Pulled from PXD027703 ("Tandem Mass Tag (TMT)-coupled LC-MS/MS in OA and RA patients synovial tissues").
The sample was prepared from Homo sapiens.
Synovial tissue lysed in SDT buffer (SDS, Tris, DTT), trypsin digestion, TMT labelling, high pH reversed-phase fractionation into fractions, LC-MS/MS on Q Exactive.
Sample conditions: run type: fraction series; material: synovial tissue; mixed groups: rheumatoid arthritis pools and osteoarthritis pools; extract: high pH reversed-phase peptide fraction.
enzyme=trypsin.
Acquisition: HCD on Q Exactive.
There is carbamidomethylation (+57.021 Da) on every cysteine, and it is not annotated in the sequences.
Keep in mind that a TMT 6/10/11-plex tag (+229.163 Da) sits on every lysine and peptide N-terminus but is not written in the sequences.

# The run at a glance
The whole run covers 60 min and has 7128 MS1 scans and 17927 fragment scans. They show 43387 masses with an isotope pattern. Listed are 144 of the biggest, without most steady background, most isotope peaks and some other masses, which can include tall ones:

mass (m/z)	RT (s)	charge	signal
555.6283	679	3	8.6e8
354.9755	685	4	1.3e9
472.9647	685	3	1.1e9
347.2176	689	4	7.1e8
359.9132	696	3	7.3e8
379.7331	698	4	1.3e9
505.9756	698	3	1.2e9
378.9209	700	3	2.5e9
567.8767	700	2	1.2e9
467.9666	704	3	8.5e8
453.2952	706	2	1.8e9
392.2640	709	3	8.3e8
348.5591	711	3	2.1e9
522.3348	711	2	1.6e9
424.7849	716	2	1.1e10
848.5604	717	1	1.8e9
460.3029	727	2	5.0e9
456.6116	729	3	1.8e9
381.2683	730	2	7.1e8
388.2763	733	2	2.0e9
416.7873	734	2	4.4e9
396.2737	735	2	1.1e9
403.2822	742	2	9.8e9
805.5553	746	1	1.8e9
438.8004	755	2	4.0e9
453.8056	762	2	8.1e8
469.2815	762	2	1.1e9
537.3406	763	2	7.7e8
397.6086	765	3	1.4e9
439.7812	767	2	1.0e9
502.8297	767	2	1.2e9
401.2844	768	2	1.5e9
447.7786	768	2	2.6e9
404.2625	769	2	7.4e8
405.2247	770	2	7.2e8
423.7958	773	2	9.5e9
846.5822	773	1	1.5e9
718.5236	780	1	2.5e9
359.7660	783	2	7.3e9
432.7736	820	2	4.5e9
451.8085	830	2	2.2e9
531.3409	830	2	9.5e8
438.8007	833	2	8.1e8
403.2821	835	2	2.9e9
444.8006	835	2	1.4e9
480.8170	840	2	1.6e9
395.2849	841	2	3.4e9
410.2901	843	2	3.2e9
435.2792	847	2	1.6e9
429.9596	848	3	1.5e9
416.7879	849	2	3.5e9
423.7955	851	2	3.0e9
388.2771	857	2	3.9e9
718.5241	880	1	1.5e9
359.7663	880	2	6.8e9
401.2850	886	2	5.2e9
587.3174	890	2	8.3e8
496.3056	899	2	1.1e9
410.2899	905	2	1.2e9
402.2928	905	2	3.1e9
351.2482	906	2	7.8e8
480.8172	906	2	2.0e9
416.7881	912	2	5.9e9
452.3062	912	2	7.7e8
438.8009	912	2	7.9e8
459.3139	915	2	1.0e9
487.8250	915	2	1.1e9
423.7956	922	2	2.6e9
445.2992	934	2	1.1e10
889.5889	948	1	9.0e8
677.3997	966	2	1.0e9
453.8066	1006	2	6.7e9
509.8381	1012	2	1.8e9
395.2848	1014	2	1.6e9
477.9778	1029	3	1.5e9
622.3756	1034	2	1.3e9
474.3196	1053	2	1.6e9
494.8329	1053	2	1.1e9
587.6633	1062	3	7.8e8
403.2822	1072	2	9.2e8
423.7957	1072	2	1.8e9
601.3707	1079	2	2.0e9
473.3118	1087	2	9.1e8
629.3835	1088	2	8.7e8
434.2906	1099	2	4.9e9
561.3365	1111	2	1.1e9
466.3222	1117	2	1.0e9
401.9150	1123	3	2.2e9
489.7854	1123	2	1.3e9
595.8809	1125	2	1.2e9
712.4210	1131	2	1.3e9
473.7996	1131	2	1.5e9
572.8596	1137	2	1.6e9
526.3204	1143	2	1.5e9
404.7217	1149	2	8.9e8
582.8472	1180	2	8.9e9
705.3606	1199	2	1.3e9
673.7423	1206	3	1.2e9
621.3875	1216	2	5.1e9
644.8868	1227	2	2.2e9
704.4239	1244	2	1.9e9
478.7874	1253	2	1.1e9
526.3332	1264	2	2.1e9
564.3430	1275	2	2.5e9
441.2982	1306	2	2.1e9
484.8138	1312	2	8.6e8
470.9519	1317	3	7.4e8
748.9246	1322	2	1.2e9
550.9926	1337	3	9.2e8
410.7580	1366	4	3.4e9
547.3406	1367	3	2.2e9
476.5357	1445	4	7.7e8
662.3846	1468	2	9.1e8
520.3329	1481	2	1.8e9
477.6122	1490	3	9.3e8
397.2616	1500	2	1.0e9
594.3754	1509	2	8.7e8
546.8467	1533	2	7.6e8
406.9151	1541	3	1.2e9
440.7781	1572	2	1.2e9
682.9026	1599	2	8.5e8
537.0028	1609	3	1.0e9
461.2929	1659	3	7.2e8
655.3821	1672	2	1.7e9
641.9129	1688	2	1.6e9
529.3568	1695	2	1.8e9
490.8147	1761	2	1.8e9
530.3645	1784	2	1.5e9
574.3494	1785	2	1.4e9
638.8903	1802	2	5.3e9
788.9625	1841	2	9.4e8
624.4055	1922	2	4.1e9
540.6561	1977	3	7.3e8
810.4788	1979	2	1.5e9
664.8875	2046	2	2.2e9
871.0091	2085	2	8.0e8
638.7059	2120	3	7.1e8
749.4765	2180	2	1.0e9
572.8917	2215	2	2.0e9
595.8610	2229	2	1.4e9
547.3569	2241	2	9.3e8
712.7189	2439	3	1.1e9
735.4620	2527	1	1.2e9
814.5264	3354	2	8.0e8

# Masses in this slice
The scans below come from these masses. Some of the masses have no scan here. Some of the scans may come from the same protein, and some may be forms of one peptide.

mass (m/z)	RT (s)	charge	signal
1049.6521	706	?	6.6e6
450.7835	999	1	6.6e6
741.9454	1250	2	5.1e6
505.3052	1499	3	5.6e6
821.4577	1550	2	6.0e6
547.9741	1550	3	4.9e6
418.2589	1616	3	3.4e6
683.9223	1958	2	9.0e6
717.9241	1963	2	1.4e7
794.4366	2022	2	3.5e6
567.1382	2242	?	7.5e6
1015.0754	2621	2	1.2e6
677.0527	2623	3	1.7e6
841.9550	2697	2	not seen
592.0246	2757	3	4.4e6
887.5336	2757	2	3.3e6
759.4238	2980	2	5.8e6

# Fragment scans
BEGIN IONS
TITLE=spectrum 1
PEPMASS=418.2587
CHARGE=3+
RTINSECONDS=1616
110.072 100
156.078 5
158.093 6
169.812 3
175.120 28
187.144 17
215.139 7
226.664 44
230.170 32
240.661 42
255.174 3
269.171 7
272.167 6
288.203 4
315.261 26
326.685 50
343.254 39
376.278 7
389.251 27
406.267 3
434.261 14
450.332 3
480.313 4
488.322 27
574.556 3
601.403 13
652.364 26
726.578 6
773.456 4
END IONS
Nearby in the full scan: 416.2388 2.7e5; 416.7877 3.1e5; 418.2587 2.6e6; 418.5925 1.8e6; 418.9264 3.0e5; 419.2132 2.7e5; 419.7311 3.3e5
Proposed peptides:
* LHGDLVTIR, 99%
From: Titin (TTN, Q8WZ42)
Explained peaks: 110.07 is imm H, 158.09 is y1-NH3+, 175.12 is y1+, 187.14 is TI-CO internal, 215.14 is TI internal, 230.17 is tag ion, 240.66 is b2++, 269.17 is b3++, 288.20 is y2+, 315.26 is a1+, 326.69 is b4++, 343.25 is b1+, 389.25 is y3+, 480.31 is b2+, 488.32 is y4+, 601.40 is y5+, 652.36 is b4+, 773.46 is y7+

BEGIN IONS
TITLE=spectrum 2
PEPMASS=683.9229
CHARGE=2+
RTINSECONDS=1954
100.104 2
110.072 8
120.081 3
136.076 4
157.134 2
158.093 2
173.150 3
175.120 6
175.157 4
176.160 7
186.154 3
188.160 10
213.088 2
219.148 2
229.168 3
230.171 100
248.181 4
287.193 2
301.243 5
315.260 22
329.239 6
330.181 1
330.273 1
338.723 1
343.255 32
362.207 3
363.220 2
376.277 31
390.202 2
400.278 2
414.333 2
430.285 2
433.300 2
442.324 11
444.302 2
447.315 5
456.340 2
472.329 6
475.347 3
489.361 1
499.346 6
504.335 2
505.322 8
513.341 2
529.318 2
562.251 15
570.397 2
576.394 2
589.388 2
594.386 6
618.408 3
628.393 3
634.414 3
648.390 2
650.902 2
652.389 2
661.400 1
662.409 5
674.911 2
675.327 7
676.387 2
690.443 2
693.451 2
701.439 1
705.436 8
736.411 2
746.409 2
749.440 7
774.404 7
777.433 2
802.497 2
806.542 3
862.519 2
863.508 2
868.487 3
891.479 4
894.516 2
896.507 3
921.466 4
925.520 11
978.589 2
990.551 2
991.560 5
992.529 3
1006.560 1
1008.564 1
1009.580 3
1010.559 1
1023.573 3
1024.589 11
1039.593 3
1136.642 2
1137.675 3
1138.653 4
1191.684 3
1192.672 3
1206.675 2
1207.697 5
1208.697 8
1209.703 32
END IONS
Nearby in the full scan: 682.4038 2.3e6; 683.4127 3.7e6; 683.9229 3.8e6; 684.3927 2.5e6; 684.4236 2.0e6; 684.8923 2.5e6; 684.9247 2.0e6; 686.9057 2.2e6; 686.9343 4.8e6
Proposed peptides:
* IVGYSIEK, 99%
From: Titin (TTN, Q8WZ42)
Explained peaks: 136.08 is imm Y, 230.17 is tag ion, 315.26 is a1+, 343.26 is b1+, 376.28 is y1+, 414.33 is a2+, 442.32 is b2+, 499.35 is b3+, 505.32 is y2+, 618.41 is y3+, 634.41 is a4+, 662.41 is b4+, 674.91 is precursor-H2O++, 705.44 is y4+, 749.44 is b5+, 862.52 is b6+, 925.52 is y6+, 991.56 is b7+, 1024.59 is y7+

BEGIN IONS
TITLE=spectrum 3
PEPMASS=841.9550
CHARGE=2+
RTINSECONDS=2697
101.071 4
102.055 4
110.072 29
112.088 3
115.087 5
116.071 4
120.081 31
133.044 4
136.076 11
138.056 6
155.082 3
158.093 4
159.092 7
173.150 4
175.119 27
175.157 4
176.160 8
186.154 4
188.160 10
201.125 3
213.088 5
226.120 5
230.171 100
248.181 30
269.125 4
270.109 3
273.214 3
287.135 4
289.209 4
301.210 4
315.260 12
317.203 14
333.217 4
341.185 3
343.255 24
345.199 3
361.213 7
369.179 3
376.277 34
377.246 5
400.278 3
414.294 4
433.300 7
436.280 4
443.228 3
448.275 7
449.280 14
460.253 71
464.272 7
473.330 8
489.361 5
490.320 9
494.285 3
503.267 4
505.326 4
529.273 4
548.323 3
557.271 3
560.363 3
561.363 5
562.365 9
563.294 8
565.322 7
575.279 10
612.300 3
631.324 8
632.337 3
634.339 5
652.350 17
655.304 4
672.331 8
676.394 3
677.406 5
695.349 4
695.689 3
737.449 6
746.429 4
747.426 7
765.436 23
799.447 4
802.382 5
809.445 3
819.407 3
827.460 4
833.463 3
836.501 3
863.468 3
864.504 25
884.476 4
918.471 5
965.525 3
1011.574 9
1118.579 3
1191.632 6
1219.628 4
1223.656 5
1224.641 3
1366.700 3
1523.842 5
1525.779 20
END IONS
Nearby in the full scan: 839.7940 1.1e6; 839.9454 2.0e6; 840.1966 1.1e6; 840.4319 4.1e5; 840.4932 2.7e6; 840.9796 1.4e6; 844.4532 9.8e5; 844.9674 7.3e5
Proposed peptides:
* SFTSLVFPN(+0.98)GVER, 99%
From: Titin (TTN, Q8WZ42)
Explained peaks: 102.06 is imm E, 112.09 is imm R-NH3, 120.08 is imm F, 158.09 is y1-NH3+, 175.12 is y1+, 230.17 is tag ion, 270.11 is PN(+0.98)G internal, 287.14 is y2-NH3+, 289.21 is a1+, 317.20 is b1+, 369.18 is PN(+0.98)GV internal, 436.28 is a2+, 443.23 is y4-NH3+, 460.25 is y4+, 464.27 is b2+, 557.27 is y5-H2O+, 565.32 is b3+, 575.28 is y5+, 634.34 is b4-H2O+, 652.35 is b4+, 655.30 is y6-NH3+, 672.33 is y6+, 747.43 is b5-H2O+, 765.44 is b5+, 802.38 is y7-NH3+, 819.41 is y7+, 864.50 is b6+, 918.47 is y8+, 1011.57 is b7+, 1118.58 is y10+, 1219.63 is y11+, 1223.66 is b9+, 1366.70 is y12+

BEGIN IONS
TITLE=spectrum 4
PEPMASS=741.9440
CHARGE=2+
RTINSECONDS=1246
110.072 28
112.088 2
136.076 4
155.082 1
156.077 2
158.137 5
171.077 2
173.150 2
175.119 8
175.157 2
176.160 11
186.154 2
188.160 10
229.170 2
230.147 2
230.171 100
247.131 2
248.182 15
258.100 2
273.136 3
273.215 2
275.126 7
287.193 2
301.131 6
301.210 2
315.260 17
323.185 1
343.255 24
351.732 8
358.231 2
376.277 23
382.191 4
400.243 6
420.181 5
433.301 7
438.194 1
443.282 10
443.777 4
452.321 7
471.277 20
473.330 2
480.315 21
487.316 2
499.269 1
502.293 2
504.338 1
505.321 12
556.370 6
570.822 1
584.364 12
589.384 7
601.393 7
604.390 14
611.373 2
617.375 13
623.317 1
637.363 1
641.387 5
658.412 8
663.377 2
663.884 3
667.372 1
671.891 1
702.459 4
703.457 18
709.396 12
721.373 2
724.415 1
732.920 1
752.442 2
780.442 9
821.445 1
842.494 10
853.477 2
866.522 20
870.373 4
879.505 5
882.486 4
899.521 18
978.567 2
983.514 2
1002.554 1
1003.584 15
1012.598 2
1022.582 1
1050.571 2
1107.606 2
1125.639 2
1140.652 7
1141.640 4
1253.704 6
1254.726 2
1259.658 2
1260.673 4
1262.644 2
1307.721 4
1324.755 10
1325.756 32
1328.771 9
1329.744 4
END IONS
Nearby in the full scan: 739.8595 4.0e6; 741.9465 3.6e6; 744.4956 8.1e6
Proposed peptides:
* IHHYVVEK, 99%
From: Titin (TTN, Q8WZ42)
Explained peaks: 110.07 is imm H, 136.08 is imm Y, 230.17 is tag ion, 315.26 is a1+, 343.26 is b1+, 376.28 is y1+, 452.32 is a2+, 480.32 is b2+, 487.32 is y2-H2O+, 499.27 is HYVV internal, 502.29 is y6++, 505.32 is y2+, 570.82 is y7++, 589.38 is a3+, 604.39 is y3+, 617.38 is b3+, 703.46 is y4+, 752.44 is a4+, 780.44 is b4+, 866.52 is y5+, 879.51 is b5+, 978.57 is b6+, 1003.58 is y6+, 1107.61 is b7+, 1140.65 is y7+

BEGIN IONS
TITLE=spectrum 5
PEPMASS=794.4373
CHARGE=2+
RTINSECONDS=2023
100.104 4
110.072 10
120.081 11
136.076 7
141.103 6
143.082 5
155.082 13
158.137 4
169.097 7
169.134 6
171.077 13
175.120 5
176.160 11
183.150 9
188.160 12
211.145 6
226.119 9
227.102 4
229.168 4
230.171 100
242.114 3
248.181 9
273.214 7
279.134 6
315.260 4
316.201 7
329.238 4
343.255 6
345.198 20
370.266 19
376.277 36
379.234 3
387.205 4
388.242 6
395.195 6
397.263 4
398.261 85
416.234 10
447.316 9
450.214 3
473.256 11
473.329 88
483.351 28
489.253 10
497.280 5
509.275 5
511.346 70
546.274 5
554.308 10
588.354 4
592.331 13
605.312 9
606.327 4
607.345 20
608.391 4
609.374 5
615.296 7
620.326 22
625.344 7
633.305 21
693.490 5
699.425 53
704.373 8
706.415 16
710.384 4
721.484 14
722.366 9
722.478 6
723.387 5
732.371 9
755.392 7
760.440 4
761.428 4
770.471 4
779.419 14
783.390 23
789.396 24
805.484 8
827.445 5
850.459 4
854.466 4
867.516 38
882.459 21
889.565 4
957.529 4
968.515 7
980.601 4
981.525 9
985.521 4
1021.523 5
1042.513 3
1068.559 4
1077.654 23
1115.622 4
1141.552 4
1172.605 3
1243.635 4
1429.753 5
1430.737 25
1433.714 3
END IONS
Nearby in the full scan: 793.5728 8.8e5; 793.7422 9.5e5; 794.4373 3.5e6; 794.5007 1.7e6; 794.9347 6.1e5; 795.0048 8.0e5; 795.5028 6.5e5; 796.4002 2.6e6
Proposed peptides:
* DAGFYVVCAK, 99%
From: Titin (TTN, Q8WZ42)
Explained peaks: 120.08 is imm F, 136.08 is imm Y, 230.17 is tag ion, 345.20 is b1+, 376.28 is y1+, 388.24 is a2+, 416.23 is b2+, 447.32 is y2+, 473.26 is b3+, 592.33 is a4+, 607.35 is y3+, 620.33 is b4+, 706.42 is y4+, 755.39 is a5+, 783.39 is b5+, 805.48 is y5+, 854.47 is a6+, 882.46 is b6+, 981.53 is b7+, 1115.62 is y7+, 1141.55 is b8+

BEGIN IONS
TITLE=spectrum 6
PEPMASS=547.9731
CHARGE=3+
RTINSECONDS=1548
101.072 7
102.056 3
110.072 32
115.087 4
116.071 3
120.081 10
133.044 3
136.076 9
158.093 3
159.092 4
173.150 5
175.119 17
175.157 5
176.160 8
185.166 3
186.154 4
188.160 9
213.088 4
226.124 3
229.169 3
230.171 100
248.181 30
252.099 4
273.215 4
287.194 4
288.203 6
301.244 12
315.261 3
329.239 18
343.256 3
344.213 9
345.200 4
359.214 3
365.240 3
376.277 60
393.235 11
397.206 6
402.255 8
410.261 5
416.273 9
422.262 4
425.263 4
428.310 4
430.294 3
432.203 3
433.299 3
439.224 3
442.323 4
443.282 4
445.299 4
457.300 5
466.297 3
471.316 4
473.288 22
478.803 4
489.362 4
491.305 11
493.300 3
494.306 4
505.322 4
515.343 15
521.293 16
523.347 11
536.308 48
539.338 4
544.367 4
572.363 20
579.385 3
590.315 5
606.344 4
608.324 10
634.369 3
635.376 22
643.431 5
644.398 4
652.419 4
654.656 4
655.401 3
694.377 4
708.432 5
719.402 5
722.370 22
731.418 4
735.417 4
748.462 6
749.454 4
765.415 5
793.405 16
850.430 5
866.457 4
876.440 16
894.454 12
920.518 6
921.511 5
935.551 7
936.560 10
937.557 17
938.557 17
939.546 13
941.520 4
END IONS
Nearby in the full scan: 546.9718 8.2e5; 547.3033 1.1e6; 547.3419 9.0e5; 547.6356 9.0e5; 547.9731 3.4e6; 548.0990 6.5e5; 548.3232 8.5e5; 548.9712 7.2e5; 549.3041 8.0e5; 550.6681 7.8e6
Proposed peptides:
* YQSNATLVCK, 99%
From: Titin (TTN, Q8WZ42)
Explained peaks: 101.07 is imm Q, 133.04 is imm C(cam), 136.08 is imm Y, 230.17 is tag ion, 365.24 is a1+, 376.28 is y1+, 393.24 is b1+, 493.30 is a2+, 521.29 is b2+, 536.31 is y2+, 590.32 is b3-H2O+, 608.32 is b3+, 635.38 is y3+, 694.38 is a4+, 722.37 is b4+, 748.46 is y4+, 765.42 is a5+, 793.41 is b5+, 866.46 is a6+, 876.44 is b6-H2O+, 894.45 is b6+

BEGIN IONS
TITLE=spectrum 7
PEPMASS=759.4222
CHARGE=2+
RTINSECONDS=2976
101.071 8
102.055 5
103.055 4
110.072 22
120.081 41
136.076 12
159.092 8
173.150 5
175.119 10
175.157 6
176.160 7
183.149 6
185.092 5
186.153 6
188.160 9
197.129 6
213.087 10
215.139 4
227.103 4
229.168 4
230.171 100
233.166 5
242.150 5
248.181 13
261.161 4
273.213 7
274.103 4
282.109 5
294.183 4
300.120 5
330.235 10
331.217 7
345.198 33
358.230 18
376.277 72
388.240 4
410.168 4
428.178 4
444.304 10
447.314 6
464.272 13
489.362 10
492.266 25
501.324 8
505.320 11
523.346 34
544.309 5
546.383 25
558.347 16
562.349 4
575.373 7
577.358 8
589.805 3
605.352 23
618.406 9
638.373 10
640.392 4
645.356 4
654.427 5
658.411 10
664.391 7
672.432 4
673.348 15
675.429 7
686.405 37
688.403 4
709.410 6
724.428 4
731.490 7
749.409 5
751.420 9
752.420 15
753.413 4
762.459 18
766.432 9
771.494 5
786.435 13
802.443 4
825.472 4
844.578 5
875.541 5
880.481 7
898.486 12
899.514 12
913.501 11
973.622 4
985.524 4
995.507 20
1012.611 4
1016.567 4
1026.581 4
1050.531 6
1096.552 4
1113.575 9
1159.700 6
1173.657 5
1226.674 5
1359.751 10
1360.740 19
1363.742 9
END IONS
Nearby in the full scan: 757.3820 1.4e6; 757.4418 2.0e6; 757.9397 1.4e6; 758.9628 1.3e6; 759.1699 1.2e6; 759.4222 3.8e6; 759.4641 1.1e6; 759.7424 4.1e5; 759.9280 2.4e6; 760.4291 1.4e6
Proposed peptides:
* DFLFQDFK, 90%
From: Unconventional myosin-Ig (MYO1G, B0I1T2)
Explained peaks: 101.07 is imm Q, 120.08 is imm F, 230.17 is tag ion, 345.20 is b1+, 376.28 is y1+, 464.27 is a2+, 492.27 is b2+, 523.35 is y2+, 577.36 is a3+, 605.35 is b3+, 638.37 is y3+, 724.43 is a4+, 749.41 is y4-NH3+, 752.42 is b4+, 766.43 is y4+, 880.48 is b5+, 913.50 is y5+, 995.51 is b6+, 1026.58 is y6+, 1173.66 is y7+

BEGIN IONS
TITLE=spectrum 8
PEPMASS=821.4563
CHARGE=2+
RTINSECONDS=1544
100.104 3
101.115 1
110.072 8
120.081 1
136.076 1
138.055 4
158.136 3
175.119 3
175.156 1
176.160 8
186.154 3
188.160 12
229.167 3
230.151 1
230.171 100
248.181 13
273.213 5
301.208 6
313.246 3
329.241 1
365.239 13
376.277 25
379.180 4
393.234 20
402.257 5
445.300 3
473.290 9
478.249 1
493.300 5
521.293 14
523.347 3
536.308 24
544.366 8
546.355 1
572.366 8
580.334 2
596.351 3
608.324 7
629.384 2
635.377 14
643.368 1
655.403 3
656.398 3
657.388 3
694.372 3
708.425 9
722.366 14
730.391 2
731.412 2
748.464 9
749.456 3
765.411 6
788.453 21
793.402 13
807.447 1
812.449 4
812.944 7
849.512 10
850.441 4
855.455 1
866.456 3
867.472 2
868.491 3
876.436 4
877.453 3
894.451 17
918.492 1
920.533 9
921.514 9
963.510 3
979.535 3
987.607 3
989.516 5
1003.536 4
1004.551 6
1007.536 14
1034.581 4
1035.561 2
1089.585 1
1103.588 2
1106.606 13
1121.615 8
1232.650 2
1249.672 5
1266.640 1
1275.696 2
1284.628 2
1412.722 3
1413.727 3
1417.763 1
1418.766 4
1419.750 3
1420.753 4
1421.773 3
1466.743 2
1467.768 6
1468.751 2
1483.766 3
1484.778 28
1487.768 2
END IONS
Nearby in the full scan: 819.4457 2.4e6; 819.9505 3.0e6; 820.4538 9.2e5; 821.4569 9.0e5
Same neutral mass as scan 6, in a different charge state and at about the same time. The peaks in common include scan 6's b3+, b4+, b5+, b6+, y1+, y2+, y3+ and y4+.
Proposed peptides:
* YQSNATLVCK, 99%
From: Titin (TTN, Q8WZ42)
Explained peaks: 136.08 is imm Y, 230.17 is tag ion, 365.24 is a1+, 376.28 is y1+, 393.23 is b1+, 493.30 is a2+, 521.29 is b2+, 536.31 is y2+, 580.33 is a3+, 608.32 is b3+, 635.38 is y3+, 694.37 is a4+, 722.37 is b4+, 748.46 is y4+, 765.41 is a5+, 793.40 is b5+, 812.45 is precursor-H2O++, 812.94 is precursor-NH3++, 849.51 is y5+, 866.46 is a6+, 876.44 is b6-H2O+, 894.45 is b6+, 920.53 is y6+, 989.52 is b7-H2O+, 1007.54 is b7+, 1034.58 is y7+, 1089.59 is b8-NH3+, 1106.61 is b8+, 1121.62 is y8+, 1232.65 is y9-NH3+, 1249.67 is y9+, 1266.64 is b9+

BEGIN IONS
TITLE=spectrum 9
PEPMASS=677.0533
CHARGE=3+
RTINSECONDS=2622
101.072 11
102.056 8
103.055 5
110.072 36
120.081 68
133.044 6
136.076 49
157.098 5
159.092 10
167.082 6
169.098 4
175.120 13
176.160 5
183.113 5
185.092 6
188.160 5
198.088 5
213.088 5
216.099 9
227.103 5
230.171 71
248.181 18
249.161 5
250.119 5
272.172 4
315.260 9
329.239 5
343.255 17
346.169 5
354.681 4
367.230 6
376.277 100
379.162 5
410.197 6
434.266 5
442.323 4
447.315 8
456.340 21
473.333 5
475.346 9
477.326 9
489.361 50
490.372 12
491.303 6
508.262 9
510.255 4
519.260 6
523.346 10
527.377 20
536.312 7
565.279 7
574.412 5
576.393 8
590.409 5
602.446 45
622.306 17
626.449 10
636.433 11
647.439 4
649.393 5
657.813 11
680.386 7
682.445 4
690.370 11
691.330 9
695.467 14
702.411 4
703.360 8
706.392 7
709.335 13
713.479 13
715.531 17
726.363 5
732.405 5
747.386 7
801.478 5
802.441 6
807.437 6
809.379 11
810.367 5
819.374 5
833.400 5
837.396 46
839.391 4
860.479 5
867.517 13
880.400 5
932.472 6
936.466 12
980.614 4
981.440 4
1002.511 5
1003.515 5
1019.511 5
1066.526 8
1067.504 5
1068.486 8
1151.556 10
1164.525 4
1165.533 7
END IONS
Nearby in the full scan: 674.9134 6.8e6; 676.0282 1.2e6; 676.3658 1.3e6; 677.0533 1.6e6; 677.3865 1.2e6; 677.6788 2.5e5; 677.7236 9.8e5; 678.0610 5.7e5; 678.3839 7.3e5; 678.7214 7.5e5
Proposed peptides:
* YDGGSQVTNYILLK, 99%
From: Titin (TTN, Q8WZ42)
Explained peaks: 101.07 is imm Q, 136.08 is imm Y, 230.17 is tag ion, 376.28 is y1+, 379.16 is TNY internal, 489.36 is y2+, 508.26 is b2+, 565.28 is b3+, 602.45 is y3+, 622.31 is b4+, 691.33 is b5-H2O+, 709.34 is b5+, 715.53 is y4+, 837.40 is b6+, 936.47 is b7+, 1019.51 is b8-H2O+, 1151.56 is b9+

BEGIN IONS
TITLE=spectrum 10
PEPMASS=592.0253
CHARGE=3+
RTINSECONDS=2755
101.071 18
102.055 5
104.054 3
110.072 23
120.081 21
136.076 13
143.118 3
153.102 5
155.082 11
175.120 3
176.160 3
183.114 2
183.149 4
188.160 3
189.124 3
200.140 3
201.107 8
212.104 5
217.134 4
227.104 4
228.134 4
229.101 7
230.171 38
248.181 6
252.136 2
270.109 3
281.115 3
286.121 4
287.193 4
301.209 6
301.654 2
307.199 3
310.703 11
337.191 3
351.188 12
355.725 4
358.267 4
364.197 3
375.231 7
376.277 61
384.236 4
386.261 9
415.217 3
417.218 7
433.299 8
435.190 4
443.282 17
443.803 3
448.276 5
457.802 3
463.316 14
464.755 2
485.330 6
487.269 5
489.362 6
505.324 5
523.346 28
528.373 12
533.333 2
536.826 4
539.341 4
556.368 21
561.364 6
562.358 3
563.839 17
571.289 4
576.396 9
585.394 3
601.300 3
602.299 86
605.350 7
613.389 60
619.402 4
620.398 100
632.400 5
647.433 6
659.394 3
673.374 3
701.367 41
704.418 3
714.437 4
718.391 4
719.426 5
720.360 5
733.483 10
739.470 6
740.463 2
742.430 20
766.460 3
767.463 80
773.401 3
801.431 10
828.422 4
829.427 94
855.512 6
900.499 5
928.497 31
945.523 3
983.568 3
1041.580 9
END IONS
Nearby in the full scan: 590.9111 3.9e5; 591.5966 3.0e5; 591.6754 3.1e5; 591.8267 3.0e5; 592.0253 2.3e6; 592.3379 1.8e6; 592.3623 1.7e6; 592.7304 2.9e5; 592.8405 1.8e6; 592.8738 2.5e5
Proposed peptides:
* AGEDVQVLIPFK, 99%
From: Titin (TTN, Q8WZ42)
Explained peaks: 101.07 is imm Q, 102.06 is imm E, 120.08 is imm F, 200.14 is VQ-CO internal, 228.13 is VQ internal, 230.17 is tag ion, 301.21 is b1+, 310.70 is y3++, 358.27 is y1-H2O+, 376.28 is y1+, 487.27 is b3+, 523.35 is y2+, 602.30 is b4+, 620.40 is y3+, 673.37 is a5+, 701.37 is b5+, 733.48 is y4+, 801.43 is a6+, 829.43 is b6+, 900.50 is a7+, 928.50 is b7+, 1041.58 is b8+

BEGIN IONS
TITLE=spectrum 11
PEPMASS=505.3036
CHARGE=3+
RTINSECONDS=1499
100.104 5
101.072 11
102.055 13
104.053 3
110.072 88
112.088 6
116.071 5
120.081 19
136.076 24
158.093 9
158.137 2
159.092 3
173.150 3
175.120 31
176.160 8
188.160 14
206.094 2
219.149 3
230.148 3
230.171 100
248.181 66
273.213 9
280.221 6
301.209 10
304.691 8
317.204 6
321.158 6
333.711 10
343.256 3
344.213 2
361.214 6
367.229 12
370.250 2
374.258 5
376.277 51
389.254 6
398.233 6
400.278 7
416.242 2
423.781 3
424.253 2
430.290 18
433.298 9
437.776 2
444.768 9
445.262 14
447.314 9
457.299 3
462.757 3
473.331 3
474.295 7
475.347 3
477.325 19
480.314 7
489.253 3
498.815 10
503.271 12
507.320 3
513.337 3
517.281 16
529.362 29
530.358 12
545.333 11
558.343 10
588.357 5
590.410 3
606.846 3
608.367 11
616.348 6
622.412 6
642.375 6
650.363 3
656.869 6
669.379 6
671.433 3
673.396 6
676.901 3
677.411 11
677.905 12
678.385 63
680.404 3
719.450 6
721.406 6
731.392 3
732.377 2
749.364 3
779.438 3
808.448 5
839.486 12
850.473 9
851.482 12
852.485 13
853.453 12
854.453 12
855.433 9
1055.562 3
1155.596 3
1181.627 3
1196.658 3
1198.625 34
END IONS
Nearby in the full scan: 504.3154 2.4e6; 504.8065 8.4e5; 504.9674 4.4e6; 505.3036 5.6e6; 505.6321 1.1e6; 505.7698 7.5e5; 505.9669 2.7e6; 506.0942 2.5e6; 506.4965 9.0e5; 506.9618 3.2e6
Proposed peptides:
* SIVHEEITK, 99%
From: Titin (TTN, Q8WZ42)
Explained peaks: 102.06 is imm E, 110.07 is imm H, 230.17 is tag ion, 317.20 is b1+, 333.71 is b4++, 376.28 is y1+, 398.23 is b5++, 416.24 is y5-NH3++, 430.29 is b2+, 462.76 is b6++, 477.33 is y2+, 529.36 is b3+, 590.41 is y3+, 719.45 is y4+

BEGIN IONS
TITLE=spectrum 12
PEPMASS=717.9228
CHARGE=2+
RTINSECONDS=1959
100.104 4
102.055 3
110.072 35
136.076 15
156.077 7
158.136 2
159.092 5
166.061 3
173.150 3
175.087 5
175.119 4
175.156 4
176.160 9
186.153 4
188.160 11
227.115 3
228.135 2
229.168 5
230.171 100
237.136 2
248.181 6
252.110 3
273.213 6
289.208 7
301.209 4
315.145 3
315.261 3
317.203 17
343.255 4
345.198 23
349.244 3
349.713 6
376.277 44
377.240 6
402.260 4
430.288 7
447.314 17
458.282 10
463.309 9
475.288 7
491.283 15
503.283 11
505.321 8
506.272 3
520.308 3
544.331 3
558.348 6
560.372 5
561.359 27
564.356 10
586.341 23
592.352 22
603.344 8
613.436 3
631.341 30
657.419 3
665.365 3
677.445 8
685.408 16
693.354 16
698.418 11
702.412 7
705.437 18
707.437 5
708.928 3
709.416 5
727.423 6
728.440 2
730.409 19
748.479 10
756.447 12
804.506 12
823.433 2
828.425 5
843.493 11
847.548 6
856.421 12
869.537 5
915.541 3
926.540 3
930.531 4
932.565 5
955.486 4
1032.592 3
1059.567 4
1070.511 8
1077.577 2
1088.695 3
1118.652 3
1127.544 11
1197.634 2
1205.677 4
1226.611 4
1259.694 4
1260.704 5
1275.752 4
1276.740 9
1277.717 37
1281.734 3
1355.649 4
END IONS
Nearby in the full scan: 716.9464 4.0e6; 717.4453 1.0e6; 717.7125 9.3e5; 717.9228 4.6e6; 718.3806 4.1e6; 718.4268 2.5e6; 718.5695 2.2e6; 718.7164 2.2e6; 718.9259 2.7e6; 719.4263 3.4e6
Proposed peptides:
* SWQVISEK, 99%
From: Titin (TTN, Q8WZ42)
Explained peaks: 102.06 is imm E, 159.09 is imm W, 230.17 is tag ion, 289.21 is a1+, 317.20 is b1+, 376.28 is y1+, 475.29 is a2+, 503.28 is b2+, 505.32 is y2+, 592.35 is y3+, 603.34 is a3+, 631.34 is b3+, 702.41 is a4+, 705.44 is y4+, 709.42 is precursor-NH3++, 730.41 is b4+, 804.51 is y5+, 843.49 is b5+, 915.54 is y6-NH3+, 930.53 is b6+, 932.57 is y6+, 1059.57 is b7+, 1118.65 is y7+

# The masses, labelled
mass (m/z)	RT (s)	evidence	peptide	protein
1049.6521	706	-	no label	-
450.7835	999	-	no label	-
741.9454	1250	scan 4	IHHYVVEK	TTN
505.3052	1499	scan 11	SIVHEEITK	TTN
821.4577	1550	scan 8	YQSNATLVCK	TTN
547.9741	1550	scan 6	YQSNATLVCK	TTN
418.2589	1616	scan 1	LHGDLVTIR	TTN
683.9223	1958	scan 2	IVGYSIEK	TTN
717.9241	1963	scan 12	SWQVISEK	TTN
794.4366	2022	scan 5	DAGFYVVCAK	TTN
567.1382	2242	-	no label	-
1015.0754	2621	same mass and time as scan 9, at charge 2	YDGGSQVTNYILLK	TTN
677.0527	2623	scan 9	YDGGSQVTNYILLK	TTN
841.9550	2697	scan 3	SFTSLVFPN(+0.98)GVER	TTN
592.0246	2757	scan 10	AGEDVQVLIPFK	TTN
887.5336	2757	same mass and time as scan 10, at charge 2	AGEDVQVLIPFK	TTN
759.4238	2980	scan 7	DFLFQDFK	MYO1G

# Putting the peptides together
- Scans 1, 2, 3, 4, 5, 6, 8, 9, 10, 11 and 12: 10 peptides of Titin (TTN, Q8WZ42). These scans cover residues 27523-27536, 28212-28223, 28813-28820, 29407-29414, 29421-29428, 29979-29987, 31868-31877, 32008-32020, 32022-32031 and 33946-33954 of its 34350 residues.